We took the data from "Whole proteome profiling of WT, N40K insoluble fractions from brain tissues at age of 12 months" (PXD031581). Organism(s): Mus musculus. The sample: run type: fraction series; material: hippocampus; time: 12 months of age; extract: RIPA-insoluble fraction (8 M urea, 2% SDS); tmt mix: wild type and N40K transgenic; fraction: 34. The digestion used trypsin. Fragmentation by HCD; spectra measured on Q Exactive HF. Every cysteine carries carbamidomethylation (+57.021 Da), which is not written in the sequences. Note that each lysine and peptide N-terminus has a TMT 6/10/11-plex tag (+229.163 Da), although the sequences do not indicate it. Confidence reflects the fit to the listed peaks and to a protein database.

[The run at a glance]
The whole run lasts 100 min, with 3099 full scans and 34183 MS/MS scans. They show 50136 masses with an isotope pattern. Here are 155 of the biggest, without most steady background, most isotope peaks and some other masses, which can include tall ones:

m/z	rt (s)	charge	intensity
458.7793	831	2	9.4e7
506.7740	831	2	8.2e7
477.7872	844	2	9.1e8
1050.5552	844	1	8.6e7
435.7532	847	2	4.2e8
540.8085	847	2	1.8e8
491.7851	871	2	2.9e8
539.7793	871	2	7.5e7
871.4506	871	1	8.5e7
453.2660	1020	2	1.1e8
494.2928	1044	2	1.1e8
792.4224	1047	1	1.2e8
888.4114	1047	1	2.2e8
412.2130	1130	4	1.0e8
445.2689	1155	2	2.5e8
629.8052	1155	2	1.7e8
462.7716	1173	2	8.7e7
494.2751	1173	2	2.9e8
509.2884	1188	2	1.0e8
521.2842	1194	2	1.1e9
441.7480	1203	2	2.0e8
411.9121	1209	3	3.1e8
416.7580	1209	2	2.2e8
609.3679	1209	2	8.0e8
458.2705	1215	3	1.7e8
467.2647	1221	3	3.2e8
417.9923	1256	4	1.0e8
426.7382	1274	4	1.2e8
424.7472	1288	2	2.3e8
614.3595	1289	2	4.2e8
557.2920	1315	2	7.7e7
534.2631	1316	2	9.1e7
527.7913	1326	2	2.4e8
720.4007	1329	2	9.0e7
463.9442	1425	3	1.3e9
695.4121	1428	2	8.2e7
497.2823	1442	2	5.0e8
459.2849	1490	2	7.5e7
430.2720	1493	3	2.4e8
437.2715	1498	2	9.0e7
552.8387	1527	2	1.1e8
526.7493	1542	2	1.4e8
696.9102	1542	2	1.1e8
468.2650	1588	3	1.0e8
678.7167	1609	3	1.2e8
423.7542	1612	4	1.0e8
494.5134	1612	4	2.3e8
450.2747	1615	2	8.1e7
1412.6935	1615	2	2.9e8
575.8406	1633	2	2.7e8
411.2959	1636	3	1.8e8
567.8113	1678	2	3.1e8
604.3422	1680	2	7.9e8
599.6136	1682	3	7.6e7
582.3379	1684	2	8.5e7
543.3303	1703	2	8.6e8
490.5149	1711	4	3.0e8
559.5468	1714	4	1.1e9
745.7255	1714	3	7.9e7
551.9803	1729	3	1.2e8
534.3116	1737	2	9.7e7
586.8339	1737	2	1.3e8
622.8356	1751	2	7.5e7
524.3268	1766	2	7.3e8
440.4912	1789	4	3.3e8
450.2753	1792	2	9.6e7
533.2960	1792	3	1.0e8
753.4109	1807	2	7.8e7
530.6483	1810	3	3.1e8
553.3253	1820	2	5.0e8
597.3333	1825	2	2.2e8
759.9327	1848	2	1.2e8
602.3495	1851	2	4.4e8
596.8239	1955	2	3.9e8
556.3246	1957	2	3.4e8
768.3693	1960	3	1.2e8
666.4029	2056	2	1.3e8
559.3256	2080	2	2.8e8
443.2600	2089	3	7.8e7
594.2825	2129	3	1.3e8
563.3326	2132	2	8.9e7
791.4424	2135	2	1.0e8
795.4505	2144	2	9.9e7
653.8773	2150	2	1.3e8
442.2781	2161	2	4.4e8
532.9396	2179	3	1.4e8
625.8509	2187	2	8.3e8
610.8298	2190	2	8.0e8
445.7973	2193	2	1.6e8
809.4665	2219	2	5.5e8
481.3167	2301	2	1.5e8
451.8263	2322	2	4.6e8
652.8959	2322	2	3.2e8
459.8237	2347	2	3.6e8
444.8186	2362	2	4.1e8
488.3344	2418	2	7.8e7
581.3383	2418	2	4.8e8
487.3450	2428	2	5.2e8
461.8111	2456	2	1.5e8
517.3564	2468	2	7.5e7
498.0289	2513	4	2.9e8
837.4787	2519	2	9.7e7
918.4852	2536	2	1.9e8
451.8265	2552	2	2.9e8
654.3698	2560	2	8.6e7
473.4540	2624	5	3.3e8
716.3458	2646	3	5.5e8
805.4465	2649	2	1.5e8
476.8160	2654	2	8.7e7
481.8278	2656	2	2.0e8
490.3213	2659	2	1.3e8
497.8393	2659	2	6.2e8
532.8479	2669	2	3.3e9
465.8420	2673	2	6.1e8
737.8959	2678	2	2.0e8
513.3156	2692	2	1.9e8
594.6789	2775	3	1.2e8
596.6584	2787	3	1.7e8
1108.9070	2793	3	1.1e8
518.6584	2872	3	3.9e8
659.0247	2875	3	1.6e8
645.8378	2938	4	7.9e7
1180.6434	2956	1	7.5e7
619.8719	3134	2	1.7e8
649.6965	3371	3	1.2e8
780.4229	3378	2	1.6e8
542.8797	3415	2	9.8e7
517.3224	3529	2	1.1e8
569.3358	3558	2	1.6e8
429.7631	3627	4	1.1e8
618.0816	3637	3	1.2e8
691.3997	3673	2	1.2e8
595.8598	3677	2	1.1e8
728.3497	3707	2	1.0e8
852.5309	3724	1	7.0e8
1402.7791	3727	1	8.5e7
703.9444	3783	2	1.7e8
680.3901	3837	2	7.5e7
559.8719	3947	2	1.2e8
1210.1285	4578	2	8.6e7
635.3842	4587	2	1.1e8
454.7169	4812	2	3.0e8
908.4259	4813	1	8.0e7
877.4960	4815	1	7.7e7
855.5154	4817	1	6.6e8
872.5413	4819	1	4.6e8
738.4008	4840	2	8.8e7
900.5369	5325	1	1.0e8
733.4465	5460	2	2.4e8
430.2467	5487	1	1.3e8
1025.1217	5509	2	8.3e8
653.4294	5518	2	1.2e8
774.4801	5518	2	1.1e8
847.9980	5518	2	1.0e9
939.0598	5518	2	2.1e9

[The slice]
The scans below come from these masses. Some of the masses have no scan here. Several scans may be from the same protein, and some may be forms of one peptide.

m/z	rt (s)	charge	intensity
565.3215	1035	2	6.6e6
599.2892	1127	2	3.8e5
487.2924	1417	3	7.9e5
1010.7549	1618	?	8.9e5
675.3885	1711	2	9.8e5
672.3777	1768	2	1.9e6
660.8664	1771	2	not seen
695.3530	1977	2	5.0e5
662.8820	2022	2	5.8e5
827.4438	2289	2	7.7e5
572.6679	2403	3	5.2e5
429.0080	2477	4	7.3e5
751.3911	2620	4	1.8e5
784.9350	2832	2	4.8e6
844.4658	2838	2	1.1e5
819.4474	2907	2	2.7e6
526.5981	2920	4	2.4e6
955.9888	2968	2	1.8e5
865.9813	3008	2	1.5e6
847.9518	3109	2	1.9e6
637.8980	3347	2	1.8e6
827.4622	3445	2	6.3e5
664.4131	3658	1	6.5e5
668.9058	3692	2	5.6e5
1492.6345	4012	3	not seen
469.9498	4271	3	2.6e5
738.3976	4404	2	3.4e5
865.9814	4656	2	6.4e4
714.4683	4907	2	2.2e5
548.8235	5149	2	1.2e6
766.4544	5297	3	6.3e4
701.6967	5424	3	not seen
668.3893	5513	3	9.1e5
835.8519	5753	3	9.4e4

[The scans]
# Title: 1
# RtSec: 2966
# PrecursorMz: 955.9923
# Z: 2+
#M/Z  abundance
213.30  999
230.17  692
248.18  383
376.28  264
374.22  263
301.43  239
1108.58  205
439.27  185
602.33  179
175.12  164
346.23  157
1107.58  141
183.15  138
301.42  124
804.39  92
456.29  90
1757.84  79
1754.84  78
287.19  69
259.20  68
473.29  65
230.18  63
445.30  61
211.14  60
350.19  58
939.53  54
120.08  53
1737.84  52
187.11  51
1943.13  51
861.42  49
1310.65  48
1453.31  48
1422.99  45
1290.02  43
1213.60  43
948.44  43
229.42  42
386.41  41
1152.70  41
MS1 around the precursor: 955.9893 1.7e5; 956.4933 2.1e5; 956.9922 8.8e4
Match: GSVESN[Deamidated]GSSTATFPLRA, probability 0.98
Protein: Neural cell adhesion molecule L1-like protein (Chl1, P70232)
Marked peaks:
y4	456.29
y11	1107.58
b1	287.19
b2	374.22
b3	473.29
b4	602.33
b6	804.39
b7	861.42
b8	948.44
y4-NH3	439.27
a1	259.20
a2	346.23
a3	445.30
imm F	120.08
intact tag	230.17

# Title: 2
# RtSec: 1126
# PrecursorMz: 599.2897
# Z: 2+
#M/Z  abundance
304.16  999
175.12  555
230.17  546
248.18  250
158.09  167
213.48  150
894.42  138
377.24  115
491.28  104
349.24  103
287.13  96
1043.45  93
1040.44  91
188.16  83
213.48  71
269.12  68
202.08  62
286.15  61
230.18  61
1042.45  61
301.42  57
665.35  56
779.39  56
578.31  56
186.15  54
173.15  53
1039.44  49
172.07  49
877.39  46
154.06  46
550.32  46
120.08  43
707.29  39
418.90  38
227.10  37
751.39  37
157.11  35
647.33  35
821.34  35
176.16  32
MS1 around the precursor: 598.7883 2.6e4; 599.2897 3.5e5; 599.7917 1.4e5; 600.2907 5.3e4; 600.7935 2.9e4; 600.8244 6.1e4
Match: FNSSNDER, probability 0.99
Protein: Transient receptor potential cation channel subfamily M member 3 (Trpm3, J9SQF3)
Marked peaks:
y1	175.12
y2	304.16
y6	707.29
y7	821.34
b1	377.24
b2	491.28
b3	578.31
b4	665.35
b5	779.39
b6	894.42
y1-H2O	157.11
y1-NH3	158.09
y2-H2O	286.15
y2-NH3	287.13
b4-H2O	647.33
b6-NH3	877.39
a1	349.24
a3	550.32
a5	751.39
internal-NS	202.08
imm F	120.08
intact tag	230.17

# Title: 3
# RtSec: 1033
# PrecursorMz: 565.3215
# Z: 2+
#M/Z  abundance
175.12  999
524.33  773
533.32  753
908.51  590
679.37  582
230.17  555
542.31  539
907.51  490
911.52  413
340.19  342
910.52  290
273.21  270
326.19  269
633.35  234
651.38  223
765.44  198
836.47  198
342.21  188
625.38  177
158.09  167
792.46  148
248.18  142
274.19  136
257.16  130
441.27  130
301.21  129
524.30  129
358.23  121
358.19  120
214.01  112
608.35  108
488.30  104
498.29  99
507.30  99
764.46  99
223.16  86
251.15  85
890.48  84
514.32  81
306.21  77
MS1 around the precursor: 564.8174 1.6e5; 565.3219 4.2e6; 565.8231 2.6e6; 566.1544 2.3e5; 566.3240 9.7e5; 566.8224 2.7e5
Match: AGM[Oxidation]THIVR, probability 0.99
Protein: Large ribosomal subunit protein uL3 (Rpl3, P27659)
Marked peaks:
y1	175.12
y2	274.19
y4	524.33
y5	625.38
b1	301.21
b2	358.23
y1-NH3	158.09
y2-NH3	257.16
y4-NH3	507.30
y5-NH3	608.35
y7-CH4SO	765.44
b3-CH4SO	441.27
b4-CH4SO	542.31
b5-CH4SO	679.37
b6-CH4SO	792.46
a1	273.21
parent-CH4SO^2	533.32
intact tag	230.17

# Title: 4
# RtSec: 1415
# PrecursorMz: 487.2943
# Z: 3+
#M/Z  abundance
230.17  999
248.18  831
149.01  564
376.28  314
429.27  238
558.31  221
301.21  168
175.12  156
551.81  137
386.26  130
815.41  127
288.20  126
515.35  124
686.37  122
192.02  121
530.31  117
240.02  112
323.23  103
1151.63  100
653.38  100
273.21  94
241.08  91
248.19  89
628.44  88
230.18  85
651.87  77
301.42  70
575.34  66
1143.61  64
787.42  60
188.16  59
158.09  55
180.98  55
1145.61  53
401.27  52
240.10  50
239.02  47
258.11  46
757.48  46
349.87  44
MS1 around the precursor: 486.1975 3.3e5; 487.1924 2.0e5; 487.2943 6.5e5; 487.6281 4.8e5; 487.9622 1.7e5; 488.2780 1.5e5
Match: AQEQELRK, probability 0.99
Protein: Ubiquitin carboxyl-terminal hydrolase 54 (Usp54, Q8BL06)
Marked peaks:
y1	376.28
y3^2	323.23
b1	301.21
b2	429.27
b3	558.31
b4	686.37
b5	815.41
y2-NH3	515.35
y3-NH3	628.44
y4-NH3	757.48
a1	273.21
a2	401.27
a3	530.31
a5	787.42
intact tag	230.17

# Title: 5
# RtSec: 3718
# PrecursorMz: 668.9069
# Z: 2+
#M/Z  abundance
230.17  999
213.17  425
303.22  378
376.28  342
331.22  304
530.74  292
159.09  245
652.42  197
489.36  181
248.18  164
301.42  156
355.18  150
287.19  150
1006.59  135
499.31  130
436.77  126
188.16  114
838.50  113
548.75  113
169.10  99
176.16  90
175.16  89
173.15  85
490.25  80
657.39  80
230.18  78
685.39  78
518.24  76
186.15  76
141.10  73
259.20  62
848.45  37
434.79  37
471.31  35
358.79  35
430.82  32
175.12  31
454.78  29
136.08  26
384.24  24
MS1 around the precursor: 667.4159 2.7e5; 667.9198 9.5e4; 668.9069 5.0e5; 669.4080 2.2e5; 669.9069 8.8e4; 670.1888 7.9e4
Match: TPAWYLK, probability 0.99
Protein: Mitogen-activated protein kinase kinase kinase 5 (Map3k5, O35099)
Marked peaks:
y1	376.28
y2	489.36
y3	652.42
y4	838.50
y6	1006.59
b1	331.22
b3	499.31
b4	685.39
b5	848.45
a1	303.22
a3	471.31
a4	657.39
internal-PAW	355.18
internal-PAWY	518.24
imm Y	136.08
imm W	159.09
intact tag	230.17

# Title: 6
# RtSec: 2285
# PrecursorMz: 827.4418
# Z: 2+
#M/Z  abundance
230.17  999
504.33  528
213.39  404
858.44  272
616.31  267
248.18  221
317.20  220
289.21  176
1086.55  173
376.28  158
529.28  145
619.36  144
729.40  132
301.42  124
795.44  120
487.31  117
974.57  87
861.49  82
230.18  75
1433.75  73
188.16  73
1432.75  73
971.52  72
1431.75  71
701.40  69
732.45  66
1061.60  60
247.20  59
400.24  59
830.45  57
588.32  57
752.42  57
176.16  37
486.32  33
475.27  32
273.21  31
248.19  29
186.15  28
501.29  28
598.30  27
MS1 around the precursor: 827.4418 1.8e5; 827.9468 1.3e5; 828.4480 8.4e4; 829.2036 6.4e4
Match: SM[Oxidation]ESIEIDQK, probability 0.99
Protein: Dual specificity mitogen-activated protein kinase kinase 7 (Map2k7, Q8CE90)
Marked peaks:
y1	376.28
y2	504.33
y3	619.36
y4	732.45
y5	861.49
y6	974.57
y7	1061.60
b1	317.20
y2-H2O	486.32
y2-NH3	487.31
b2-CH4SO	400.24
b3-CH4SO	529.28
b4-CH4SO	616.31
b5-CH4SO	729.40
b6-CH4SO	858.44
b7-CH4SO	971.52
b8-CH4SO	1086.55
a1	289.21
parent-CH4SO^2	795.44
intact tag	230.17

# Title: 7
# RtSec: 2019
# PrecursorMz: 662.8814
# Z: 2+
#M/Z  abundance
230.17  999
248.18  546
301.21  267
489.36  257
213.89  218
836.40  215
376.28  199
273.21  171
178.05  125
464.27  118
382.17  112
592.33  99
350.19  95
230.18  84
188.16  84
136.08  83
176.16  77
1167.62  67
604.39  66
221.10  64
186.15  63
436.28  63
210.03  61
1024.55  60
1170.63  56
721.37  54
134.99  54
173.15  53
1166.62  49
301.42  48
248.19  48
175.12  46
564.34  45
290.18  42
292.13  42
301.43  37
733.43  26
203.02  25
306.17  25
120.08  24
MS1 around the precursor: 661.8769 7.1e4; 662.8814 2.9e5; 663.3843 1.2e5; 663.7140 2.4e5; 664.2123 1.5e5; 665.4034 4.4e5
Match: AYQEDLK, probability 0.99
Protein: WW domain-binding protein 4 (Wbp4, Q61048)
Marked peaks:
y1	376.28
y2	489.36
y3	604.39
y4	733.43
y6	1024.55
b1	301.21
b2	464.27
b3	592.33
b4	721.37
b5	836.40
a1	273.21
a2	436.28
a3	564.34
imm Y	136.08
intact tag	230.17

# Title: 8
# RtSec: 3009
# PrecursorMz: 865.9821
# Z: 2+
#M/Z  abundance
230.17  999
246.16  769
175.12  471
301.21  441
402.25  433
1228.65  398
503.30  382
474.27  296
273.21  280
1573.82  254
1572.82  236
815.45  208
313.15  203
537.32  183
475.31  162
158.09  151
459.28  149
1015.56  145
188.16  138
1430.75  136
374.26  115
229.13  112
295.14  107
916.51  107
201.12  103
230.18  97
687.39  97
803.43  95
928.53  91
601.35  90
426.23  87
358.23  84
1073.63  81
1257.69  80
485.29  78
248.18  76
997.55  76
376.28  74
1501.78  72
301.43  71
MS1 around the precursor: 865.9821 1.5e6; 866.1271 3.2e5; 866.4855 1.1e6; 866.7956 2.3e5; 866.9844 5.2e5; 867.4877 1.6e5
Match: ATTPSQLSIEVEAR, probability 0.99
Protein: NHS-like protein 2 (Nhsl2, B1AXH1)
Marked peaks:
y1	175.12
y2	246.16
y4	474.27
y7	803.43
y8	916.51
y11	1228.65
y13	1430.75
b1	301.21
b2	402.25
b3	503.30
b5	687.39
b6	815.45
b7	928.53
b8	1015.56
b10	1257.69
y1-NH3	158.09
y2-NH3	229.13
b3-H2O	485.29
b8-H2O	997.55
a1	273.21
a2	374.26
a3	475.31
internal-LS	201.12
internal-PSQ-H2O	295.14
internal-PSQ	313.15
internal-PSQL	426.23
intact tag	230.17

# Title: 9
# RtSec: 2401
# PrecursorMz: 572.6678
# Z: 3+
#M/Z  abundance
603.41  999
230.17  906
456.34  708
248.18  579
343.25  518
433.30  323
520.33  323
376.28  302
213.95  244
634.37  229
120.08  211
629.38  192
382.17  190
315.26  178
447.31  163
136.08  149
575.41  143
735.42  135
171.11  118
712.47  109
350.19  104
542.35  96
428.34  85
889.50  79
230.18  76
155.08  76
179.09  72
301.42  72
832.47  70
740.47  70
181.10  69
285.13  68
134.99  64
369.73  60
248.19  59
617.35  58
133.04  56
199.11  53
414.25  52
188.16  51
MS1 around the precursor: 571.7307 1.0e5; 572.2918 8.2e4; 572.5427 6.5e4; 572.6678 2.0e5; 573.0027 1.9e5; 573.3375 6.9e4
Match: IIFHSGPTNSGK, probability 0.99
Protein: ATP-dependent RNA helicase SUPV3L1, mitochondrial (Supv3l1, Q80YD1)
Marked peaks:
y1	376.28
y2	433.30
y3	520.33
y4	634.37
y5	735.42
y6	832.47
y7	889.50
b1	343.25
b2	456.34
b3	603.41
b4	740.47
b5^2	414.25
y4-NH3	617.35
a1	315.26
a2	428.34
a3	575.41
a4	712.47
internal-GP	155.08
internal-PT-CO	171.11
internal-PT-H2O	181.10
internal-PT	199.11
internal-FH	285.13
imm F	120.08
intact tag	230.17

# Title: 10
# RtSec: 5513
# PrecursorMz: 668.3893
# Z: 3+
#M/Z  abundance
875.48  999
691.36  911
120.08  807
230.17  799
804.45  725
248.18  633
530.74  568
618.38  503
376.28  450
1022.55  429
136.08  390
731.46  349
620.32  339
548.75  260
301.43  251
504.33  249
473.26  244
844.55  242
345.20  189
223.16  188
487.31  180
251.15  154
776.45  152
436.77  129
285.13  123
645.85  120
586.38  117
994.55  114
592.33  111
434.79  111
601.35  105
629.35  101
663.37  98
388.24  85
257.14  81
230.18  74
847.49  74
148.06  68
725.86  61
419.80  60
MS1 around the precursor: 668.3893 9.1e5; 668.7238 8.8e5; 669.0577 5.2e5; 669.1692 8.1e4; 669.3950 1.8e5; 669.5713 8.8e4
Match: DQFALAFHLINQK, probability 0.99
Protein: Epidermal growth factor receptor substrate 15 (Eps15, P42567)
Marked peaks:
y1	376.28
y2	504.33
y3	618.38
y4	731.46
y5	844.55
b1	345.20
b2	473.26
b3	620.32
b4	691.36
b5	804.45
b6	875.48
b7	1022.55
y2-NH3	487.31
y3-NH3	601.35
a3	592.33
a4	663.37
a5	776.45
a6	847.49
a7	994.55
internal-HL-CO	223.16
internal-HL	251.15
internal-FH-CO	257.14
internal-FH	285.13
imm F	120.08
intact tag	230.17

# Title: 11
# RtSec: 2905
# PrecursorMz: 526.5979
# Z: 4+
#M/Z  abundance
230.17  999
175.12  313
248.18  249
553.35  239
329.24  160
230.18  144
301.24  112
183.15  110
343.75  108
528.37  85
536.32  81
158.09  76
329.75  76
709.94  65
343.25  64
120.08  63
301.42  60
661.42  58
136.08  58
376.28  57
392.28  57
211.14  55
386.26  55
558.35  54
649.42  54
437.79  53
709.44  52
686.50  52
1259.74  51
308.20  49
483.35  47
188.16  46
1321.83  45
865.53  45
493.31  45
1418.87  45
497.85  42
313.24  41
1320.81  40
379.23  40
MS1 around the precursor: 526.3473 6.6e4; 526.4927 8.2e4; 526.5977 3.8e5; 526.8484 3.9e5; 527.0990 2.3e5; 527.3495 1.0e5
Match: VKPPIAEKPPLAR, probability 0.90
Protein: NHS-like protein 2 (Nhsl2, B1AXH1)
Marked peaks:
y1	175.12
y5	553.35
y10	1320.81
y11^2	709.44
b1	329.24
b2	686.50
b2^2	343.75
b3^2	392.28
y1-NH3	158.09
y5-NH3	536.32
a1	301.24
internal-PPI	308.20
internal-PPIA	379.23
internal-AEK	558.35
internal-PPIAEK	865.53
intact tag	230.17
y11^2+i	709.94
y10+i	1321.83

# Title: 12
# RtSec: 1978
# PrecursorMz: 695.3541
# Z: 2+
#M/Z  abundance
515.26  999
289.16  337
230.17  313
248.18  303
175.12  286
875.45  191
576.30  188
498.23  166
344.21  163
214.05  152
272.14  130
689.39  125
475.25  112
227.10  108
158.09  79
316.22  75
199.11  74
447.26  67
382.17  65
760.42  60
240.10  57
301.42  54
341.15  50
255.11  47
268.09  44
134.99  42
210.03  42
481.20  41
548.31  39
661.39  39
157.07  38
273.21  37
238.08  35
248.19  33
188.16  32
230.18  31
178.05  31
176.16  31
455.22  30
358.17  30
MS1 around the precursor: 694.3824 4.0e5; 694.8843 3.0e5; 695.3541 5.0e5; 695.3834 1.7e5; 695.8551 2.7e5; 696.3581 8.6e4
Match: NMTLADPENR, probability 0.99
Protein: Beta-1-syntrophin (Sntb1, Q99L88)
Marked peaks:
y1	175.12
y2	289.16
y4	515.26
b1	344.21
b2	475.25
b3	576.30
b4	689.39
b5	760.42
b6	875.45
y1-NH3	158.09
y2-NH3	272.14
y4-NH3	498.23
a1	316.22
a2	447.26
a3	548.31
a4	661.39
internal-PE-CO	199.11
internal-PE	227.10
internal-PEN	341.15
intact tag	230.17

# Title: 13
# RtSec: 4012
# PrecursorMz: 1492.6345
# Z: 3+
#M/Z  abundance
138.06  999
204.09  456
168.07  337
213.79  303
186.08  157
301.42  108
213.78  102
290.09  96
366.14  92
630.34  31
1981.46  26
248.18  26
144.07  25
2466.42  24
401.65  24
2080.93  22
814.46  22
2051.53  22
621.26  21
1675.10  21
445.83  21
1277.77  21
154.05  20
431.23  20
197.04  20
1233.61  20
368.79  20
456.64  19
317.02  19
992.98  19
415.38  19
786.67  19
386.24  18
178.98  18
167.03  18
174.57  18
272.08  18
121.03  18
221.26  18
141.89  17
Match: unknown

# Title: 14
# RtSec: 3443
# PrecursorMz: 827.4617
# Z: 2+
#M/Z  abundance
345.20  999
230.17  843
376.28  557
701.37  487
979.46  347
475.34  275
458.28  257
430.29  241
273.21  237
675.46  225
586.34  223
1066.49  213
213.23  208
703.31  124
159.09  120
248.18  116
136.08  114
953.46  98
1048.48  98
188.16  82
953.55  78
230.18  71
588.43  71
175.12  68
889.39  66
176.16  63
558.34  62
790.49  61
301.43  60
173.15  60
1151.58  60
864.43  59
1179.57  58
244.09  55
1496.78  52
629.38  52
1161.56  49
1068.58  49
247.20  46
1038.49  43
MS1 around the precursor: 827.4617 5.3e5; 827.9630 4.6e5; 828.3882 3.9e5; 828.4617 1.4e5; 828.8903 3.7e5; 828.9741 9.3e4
Match: DIQDYDSIVK, probability 0.99
Protein: Mitogen-activated protein kinase kinase kinase 5 (Map3k5, O35099)
Marked peaks:
y1	376.28
y2	475.34
y3	588.43
y4	675.46
y5	790.49
y6	953.55
y7	1068.58
b1	345.20
b2	458.28
b3	586.34
b4	701.37
b5	864.43
b6	979.46
b7	1066.49
b8	1179.57
b7-H2O	1048.48
b8-H2O	1161.56
a2	430.29
a3	558.34
a7	1038.49
a8	1151.58
internal-QD	244.09
imm Y	136.08
intact tag	230.17

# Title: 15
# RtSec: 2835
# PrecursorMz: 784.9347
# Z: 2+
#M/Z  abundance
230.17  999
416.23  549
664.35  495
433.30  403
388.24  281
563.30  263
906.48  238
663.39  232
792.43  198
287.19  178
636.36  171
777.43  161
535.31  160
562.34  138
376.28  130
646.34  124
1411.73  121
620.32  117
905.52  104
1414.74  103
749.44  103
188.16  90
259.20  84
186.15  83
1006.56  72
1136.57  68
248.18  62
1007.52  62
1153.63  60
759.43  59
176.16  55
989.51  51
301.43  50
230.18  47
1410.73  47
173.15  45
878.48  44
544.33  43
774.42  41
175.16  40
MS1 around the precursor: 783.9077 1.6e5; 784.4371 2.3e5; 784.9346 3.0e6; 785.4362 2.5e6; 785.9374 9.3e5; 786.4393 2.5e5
Match: GEFTIETEGK, probability 0.99
Protein: Glycine--tRNA ligase (Gars1, Q9CZD3)
Marked peaks:
y1	376.28
y2	433.30
y3	562.34
y4	663.39
y5	792.43
y6	905.52
y7	1006.56
y8	1153.63
b1	287.19
b2	416.23
b3	563.30
b4	664.35
b5	777.43
b6	906.48
b7	1007.52
b8	1136.57
y3-H2O	544.33
y5-H2O	774.42
b4-H2O	646.34
b5-H2O	759.43
b7-H2O	989.51
a1	259.20
a2	388.24
a3	535.31
a4	636.36
a5	749.44
a6	878.48
intact tag	230.17

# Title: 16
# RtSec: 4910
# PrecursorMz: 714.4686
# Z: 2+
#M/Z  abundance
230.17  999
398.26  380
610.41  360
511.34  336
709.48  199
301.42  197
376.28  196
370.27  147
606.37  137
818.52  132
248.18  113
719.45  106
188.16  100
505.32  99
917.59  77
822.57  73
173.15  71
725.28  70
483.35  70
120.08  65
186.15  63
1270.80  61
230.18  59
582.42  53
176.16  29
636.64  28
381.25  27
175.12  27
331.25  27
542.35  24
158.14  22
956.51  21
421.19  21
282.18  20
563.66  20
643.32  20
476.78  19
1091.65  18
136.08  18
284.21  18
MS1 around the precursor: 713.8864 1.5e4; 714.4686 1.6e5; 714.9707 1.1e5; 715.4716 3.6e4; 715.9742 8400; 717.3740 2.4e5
Match: PALVVLTEK, probability 0.99
Protein: Beta-1-syntrophin (Sntb1, Q99L88)
Marked peaks:
y1	376.28
y2	505.32
y3	606.37
y4	719.45
y5	818.52
y6	917.59
b2	398.26
b3	511.34
b4	610.41
b5	709.48
b6	822.57
y8-H2O^2	542.35
a2	370.27
a3	483.35
a4	582.42
intact tag	230.17

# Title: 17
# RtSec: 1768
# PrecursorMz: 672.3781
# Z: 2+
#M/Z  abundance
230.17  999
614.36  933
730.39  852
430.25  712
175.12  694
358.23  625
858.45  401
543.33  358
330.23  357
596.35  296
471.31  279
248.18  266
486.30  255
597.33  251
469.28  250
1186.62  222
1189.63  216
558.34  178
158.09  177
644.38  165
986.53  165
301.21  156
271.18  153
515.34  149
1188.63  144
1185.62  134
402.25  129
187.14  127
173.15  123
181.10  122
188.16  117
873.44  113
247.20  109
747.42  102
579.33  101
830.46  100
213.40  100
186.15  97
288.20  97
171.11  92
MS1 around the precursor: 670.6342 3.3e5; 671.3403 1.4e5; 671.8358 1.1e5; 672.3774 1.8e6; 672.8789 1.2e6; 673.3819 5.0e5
Match: QLSGDQPTIR, probability 0.99
Protein: Calcineurin B homologous protein 3 (Tesc, Q9JKL5)
Marked peaks:
y1	175.12
y2	288.20
y4	486.30
y5	614.36
y8	873.44
y9	986.53
b1	358.23
b2	471.31
b3	558.34
b5	730.39
b6	858.45
y1-NH3	158.09
y2-NH3	271.18
y4-NH3	469.28
y5-H2O	596.35
y5-NH3	597.33
a1	330.23
a6	830.46
intact tag	230.17

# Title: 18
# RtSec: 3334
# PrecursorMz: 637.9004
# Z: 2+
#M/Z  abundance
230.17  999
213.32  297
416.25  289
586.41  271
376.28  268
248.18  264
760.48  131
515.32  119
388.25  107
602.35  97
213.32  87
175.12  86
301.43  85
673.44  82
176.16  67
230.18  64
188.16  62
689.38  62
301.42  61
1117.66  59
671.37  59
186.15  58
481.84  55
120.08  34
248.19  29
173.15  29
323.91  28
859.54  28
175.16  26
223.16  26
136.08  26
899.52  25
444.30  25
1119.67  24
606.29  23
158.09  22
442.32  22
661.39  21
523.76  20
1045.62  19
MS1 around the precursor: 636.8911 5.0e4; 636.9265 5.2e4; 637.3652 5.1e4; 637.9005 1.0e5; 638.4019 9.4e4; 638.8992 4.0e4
Match: WVSSPLK, probability 0.99
Protein: Fatty acid synthase (Fasn, P19096) (or a close relative)
Marked peaks:
y1	376.28
y3	586.41
y4	673.44
y5	760.48
y6	859.54
b1	416.25
b2	515.32
b3	602.35
b4	689.38
b6	899.52
b4-H2O	671.37
a1	388.25
a4	661.39
intact tag	230.17

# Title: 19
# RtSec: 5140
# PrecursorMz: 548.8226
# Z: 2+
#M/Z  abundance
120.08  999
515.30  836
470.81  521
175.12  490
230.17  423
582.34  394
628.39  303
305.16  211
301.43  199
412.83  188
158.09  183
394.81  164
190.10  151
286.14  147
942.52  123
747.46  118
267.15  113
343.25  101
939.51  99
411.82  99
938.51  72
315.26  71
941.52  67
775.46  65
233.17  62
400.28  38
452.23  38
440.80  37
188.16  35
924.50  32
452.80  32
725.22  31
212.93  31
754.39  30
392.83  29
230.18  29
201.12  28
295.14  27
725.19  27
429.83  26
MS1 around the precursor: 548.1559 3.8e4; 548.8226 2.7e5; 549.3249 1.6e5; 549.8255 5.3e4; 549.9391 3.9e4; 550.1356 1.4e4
Match: LGDLFFR, probability 0.99
Protein: Ubiquitin carboxyl-terminal hydrolase 54 (Usp54, Q8BL06)
Marked peaks:
y1	175.12
y4	582.34
y6	754.39
b1	343.25
b2	400.28
b3	515.30
b4	628.39
b5	775.46
y1-NH3	158.09
y2-NH3	305.16
y3-NH3	452.23
a1	315.26
a5	747.46
internal-FF-CO	267.15
internal-GDL	286.14
internal-FF	295.14
imm F	120.08
intact tag	230.17

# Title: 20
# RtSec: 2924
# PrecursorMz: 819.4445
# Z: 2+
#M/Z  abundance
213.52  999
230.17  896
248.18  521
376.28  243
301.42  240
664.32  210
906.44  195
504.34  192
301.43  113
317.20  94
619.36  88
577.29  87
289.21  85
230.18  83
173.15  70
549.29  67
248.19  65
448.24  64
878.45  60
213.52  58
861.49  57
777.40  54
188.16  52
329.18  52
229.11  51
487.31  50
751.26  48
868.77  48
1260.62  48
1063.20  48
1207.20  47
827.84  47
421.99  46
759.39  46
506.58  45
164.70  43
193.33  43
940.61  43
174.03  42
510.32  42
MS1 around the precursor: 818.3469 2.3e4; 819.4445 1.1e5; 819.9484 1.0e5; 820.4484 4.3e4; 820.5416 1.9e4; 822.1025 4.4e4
Against scan 6, the neutral mass is about 15.99 Da lighter. Recurring here: that scan's b1, y1, y2, y3 and y5.
Match: SMESIEIDQK, probability 0.99
Protein: Dual specificity mitogen-activated protein kinase kinase 7 (Map2k7, Q8CE90)
Marked peaks:
y1	376.28
y2	504.34
y3	619.36
y5	861.49
b1	317.20
b2	448.24
b3	577.29
b4	664.32
b5	777.40
b6	906.44
y2-NH3	487.31
b5-H2O	759.39
a1	289.21
a3	549.29
a6	878.45
intact tag	230.17

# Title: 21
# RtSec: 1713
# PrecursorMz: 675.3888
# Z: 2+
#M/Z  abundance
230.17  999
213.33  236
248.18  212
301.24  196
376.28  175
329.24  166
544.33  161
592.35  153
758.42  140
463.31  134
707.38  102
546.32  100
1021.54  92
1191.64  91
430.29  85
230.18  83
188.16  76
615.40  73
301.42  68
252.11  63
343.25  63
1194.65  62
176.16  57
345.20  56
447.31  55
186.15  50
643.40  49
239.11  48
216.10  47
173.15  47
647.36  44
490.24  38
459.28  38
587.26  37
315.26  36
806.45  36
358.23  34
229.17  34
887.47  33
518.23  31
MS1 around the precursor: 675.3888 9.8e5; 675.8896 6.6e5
Match: VTNVDESK, probability 0.99
Protein: Protein RRP5 homolog (Pdcd11, Q6NS46)
Marked peaks:
y1	376.28
y2	463.31
y3	592.35
y4	707.38
y5	806.45
y7	1021.54
b1	329.24
b2	430.29
b3	544.33
b4	643.40
b5	758.42
b6	887.47
a1	301.24
a4	615.40
intact tag	230.17

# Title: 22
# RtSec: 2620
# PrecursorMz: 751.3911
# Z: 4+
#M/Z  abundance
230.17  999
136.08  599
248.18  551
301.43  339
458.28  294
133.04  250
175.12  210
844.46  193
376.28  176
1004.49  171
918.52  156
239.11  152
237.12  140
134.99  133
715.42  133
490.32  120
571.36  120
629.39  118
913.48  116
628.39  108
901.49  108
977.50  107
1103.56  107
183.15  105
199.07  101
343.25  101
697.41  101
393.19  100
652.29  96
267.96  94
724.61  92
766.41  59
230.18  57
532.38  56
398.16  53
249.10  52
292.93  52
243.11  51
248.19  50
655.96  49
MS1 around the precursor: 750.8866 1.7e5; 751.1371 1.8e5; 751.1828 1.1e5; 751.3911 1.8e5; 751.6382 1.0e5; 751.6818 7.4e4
Match: LDLGSECVHTEQNQELPSSDRK as its M+2 isotope, probability 0.80; LDLGSECVHTEQN[Deamidated]QELPSSDRK as its M+1 isotope, probability 0.05
The 1 Da shift has two readings: isotope or deamidation.
Protein: Rho guanine nucleotide exchange factor 4 (Arhgef4, E9PYK8)
Marked peaks for the leading candidate:
y1	376.28
y2	532.38
y6	918.52
b1	343.25
b2	458.28
b3	571.36
b4	628.39
b5	715.42
b6	844.46
b7	1004.49
b8	1103.56
y3-H2O	629.39
y6-NH3	901.49
b5-H2O	697.41
imm C(cam)	133.04
intact tag	230.17

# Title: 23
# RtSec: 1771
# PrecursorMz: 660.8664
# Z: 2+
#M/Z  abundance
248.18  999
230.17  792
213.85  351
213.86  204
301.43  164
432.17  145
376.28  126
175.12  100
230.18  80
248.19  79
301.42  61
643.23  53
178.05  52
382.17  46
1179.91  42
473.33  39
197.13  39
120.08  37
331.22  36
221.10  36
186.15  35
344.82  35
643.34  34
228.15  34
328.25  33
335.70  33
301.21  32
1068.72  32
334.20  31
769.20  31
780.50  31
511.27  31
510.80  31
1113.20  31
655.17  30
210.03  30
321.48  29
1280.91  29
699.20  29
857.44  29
Match: no peptide assigned

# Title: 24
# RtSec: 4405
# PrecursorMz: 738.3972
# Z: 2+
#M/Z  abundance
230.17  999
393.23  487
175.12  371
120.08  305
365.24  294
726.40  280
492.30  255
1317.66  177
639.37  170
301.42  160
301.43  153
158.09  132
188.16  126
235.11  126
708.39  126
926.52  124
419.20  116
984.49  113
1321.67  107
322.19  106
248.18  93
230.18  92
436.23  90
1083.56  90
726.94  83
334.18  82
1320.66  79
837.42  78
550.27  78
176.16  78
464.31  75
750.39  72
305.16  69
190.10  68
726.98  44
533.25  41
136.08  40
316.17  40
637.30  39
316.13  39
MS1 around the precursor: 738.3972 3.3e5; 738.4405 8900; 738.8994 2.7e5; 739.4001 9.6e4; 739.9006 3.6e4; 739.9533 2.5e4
Match: YVFSISNNFR, probability 0.99
Protein: Alpha-N-acetylneuraminate alpha-2,8-sialyltransferase ST8SIA3 (St8sia3, Q64689)
Marked peaks:
y1	175.12
y2	322.19
y3	436.23
y4	550.27
y5	637.30
y6	750.39
y7	837.42
y8	984.49
y9	1083.56
b1	393.23
b2	492.30
b3	639.37
b4	726.40
b6	926.52
y1-NH3	158.09
y2-NH3	305.16
y3-NH3	419.20
y4-NH3	533.25
b4-H2O	708.39
a1	365.24
a2	464.31
internal-FS	235.11
internal-SNN	316.13
internal-VFS-H2O	316.17
internal-VFS	334.18
imm F	120.08
imm Y	136.08
intact tag	230.17

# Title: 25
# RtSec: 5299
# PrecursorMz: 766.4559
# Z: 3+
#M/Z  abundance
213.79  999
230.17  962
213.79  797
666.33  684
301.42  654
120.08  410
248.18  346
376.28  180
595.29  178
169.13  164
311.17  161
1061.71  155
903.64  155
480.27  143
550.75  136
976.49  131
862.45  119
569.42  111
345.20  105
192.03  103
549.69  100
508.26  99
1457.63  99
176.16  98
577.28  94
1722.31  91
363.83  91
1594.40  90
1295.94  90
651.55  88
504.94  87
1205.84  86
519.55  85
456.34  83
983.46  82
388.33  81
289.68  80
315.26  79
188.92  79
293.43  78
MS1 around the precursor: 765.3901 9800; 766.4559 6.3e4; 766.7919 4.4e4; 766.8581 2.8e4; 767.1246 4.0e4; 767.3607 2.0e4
Match: DYSAPVNFISAGLKK, probability 0.99
Protein: Tuftelin-interacting protein 11 (Tfip11, Q9ERA6)
Marked peaks:
y1	376.28
y4	903.64
y6	1061.71
b1	345.20
b2	508.26
b3	595.29
b4	666.33
b6	862.45
b7	976.49
b3-H2O	577.28
a2	480.27
internal-PVN	311.17
imm F	120.08
intact tag	230.17

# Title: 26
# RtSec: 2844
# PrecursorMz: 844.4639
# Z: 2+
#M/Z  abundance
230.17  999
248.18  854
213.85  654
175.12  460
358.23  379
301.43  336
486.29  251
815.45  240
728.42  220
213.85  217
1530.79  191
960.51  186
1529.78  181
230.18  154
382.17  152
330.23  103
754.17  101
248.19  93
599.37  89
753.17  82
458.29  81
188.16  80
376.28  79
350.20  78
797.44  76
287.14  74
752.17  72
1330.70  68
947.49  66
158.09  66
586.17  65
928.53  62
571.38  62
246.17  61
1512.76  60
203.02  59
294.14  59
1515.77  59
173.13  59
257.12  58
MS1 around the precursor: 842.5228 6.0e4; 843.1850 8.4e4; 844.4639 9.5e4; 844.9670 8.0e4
Match: QQIQ[Deamidated]SIQQSIER, probability 0.99
Protein: NHP2-like protein 1 (Snu13, Q9D0T1)
Marked peaks:
y1	175.12
y8	960.51
y11	1330.70
b1	358.23
b2	486.29
b3	599.37
b4	728.42
b5	815.45
b6	928.53
y1-NH3	158.09
y2-NH3	287.14
b5-H2O	797.44
a1	330.23
a2	458.29
a3	571.38
intact tag	230.17

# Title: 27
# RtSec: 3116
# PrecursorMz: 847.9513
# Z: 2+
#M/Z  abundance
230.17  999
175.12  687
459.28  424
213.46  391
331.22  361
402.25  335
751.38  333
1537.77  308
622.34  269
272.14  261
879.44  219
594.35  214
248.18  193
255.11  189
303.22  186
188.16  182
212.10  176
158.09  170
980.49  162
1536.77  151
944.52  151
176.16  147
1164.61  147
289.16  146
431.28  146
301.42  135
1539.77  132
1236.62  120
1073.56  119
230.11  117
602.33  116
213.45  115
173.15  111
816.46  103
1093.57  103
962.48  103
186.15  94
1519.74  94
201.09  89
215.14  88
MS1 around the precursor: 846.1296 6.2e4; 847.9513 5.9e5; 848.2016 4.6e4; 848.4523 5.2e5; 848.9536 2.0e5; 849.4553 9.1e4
Match: TQYEQTLAELNR, probability 0.99
Protein: Protein kinase C and casein kinase II substrate protein 3 (Pacsin3, Q99JB8)
Marked peaks:
y1	175.12
y2	289.16
y3	402.25
y5	602.33
y7	816.46
y8	944.52
y9	1073.56
y10	1236.62
b1	331.22
b2	459.28
b3	622.34
b4	751.38
b5	879.44
b6	980.49
b7	1093.57
b8	1164.61
y1-NH3	158.09
y2-NH3	272.14
b6-H2O	962.48
a1	303.22
a2	431.28
a3	594.35
internal-AE	201.09
internal-QT-H2O	212.10
internal-TL	215.14
internal-QT	230.11
intact tag	230.17

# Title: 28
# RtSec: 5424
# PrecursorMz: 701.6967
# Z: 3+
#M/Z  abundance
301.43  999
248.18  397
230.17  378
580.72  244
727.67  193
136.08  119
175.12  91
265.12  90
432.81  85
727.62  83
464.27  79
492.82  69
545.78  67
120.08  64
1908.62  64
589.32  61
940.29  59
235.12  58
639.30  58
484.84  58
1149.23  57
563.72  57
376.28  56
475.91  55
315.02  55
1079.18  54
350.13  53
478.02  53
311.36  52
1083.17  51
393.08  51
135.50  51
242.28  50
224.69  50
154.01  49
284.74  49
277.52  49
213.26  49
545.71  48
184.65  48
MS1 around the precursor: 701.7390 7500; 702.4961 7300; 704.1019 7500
Match: unassigned

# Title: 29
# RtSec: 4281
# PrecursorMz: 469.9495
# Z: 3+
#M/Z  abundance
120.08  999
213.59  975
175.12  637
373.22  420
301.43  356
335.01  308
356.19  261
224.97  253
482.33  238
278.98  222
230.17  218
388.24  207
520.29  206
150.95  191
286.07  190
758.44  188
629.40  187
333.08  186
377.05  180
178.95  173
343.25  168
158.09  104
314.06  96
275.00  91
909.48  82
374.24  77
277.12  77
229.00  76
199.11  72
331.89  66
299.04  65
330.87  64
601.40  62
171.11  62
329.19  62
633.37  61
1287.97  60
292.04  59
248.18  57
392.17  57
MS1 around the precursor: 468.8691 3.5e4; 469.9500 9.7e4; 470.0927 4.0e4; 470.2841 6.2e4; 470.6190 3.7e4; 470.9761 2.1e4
Match: IRFEIFPTR, probability 0.99
Protein: Protein-glutamine gamma-glutamyltransferase E (Tgm3, Q08189)
Marked peaks:
y1	175.12
y3	373.22
y4	520.29
y5	633.37
y7	909.48
b1	343.25
b4^2	388.24
y1-NH3	158.09
y3-NH3	356.19
b2-NH3	482.33
b3-NH3	629.40
b4-NH3	758.44
internal-PT-CO	171.11
internal-PT	199.11
internal-FE	277.12
imm F	120.08
intact tag	230.17

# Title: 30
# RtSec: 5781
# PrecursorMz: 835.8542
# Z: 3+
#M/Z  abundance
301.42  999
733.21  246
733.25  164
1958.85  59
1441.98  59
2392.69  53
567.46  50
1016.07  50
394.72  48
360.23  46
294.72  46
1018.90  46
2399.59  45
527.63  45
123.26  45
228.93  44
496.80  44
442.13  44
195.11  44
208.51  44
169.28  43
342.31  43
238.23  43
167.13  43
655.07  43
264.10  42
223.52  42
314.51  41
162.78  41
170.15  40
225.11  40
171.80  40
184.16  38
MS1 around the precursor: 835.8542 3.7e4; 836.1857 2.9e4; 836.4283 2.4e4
Match: not identified

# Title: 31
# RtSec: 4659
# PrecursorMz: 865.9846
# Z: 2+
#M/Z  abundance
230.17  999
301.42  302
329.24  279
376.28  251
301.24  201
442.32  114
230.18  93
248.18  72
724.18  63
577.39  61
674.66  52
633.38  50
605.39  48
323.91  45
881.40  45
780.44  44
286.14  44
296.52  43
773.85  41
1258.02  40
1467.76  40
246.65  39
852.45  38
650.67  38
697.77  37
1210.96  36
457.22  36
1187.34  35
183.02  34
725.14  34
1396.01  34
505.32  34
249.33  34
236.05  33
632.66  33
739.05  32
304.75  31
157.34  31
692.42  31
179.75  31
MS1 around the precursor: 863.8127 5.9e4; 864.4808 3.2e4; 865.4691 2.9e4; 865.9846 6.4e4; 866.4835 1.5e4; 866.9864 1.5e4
Match: VLYSCVFGAEK, probability 0.99
Protein: AP-5 complex subunit sigma-1 (Ap5s1, Q9D742)
Marked peaks:
y1	376.28
y2	505.32
y4	633.38
y5	780.44
b1	329.24
b2	442.32
b3	605.39
b4	692.42
b5	852.45
a1	301.24
a3	577.39
intact tag	230.17

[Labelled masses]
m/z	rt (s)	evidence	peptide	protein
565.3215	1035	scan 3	AGM[Oxidation]THIVR	Rpl3
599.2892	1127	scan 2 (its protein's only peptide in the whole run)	FNSSNDER	Trpm3 (rests on one peptide)
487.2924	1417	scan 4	AQEQELRK	Usp54
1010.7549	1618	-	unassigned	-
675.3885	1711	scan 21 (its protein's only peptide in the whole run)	VTNVDESK	Pdcd11 (rests on one peptide)
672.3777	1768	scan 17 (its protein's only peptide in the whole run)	QLSGDQPTIR	Tesc (rests on one peptide)
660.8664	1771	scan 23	unassigned	-
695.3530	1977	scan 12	NMTLADPENR	Sntb1
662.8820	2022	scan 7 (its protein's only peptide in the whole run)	AYQEDLK	Wbp4 (rests on one peptide)
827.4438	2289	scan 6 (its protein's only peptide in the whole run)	SM[Oxidation]ESIEIDQK	Map2k7 (rests on one peptide)
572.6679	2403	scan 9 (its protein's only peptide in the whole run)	IIFHSGPTNSGK	Supv3l1 (rests on one peptide)
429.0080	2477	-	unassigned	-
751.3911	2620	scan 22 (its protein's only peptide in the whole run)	LDLGSECVHTEQNQELPSSDRK as its M+2 isotope (uncertain)	Arhgef4 (rests on one peptide)
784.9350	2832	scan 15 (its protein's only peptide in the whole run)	GEFTIETEGK	Gars1 (rests on one peptide)
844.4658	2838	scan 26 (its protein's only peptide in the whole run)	QQIQ[Deamidated]SIQQSIER	Snu13 (rests on one peptide)
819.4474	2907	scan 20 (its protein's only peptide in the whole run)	SMESIEIDQK	Map2k7 (rests on one peptide)
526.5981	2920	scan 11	VKPPIAEKPPLAR	Nhsl2
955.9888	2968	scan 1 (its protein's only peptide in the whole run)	GSVESN[Deamidated]GSSTATFPLRA	Chl1 (rests on one peptide)
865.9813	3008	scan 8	ATTPSQLSIEVEAR	Nhsl2
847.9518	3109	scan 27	TQYEQTLAELNR	Pacsin3
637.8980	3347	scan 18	WVSSPLK	Fasn (or a close relative)
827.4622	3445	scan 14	DIQDYDSIVK	Map3k5
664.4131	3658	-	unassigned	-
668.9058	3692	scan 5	TPAWYLK	Map3k5
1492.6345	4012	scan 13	unassigned	-
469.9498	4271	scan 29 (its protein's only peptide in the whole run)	IRFEIFPTR	Tgm3 (rests on one peptide)
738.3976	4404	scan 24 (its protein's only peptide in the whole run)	YVFSISNNFR	St8sia3 (rests on one peptide)
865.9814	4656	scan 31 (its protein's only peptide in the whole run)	VLYSCVFGAEK	Ap5s1 (rests on one peptide)
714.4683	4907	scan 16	PALVVLTEK	Sntb1
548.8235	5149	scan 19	LGDLFFR	Usp54
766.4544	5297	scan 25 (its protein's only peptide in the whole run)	DYSAPVNFISAGLKK	Tfip11 (rests on one peptide)
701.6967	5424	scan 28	unassigned	-
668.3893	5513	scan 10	DQFALAFHLINQK	Eps15
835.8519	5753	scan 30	unassigned	-

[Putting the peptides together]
- Scans 4 and 19: 2 peptides of Ubiquitin carboxyl-terminal hydrolase 54 (Usp54, Q8BL06). These scans cover residues 273-279 and 694-701 of its 1588 residues.
- Scans 5 and 14: 2 peptides of Mitogen-activated protein kinase kinase kinase 5 (Map3k5, O35099). These scans cover residues 330-339 and 513-519 of its 1380 residues.
- Scans 8 and 11: 2 peptides of NHS-like protein 2 (Nhsl2, B1AXH1). These scans cover residues 683-696 and 866-878 of its 1219 residues.
- Scans 12 and 16: 2 peptides of Beta-1-syntrophin (Sntb1, Q99L88). These scans cover residues 253-262 and 342-350 of its 537 residues.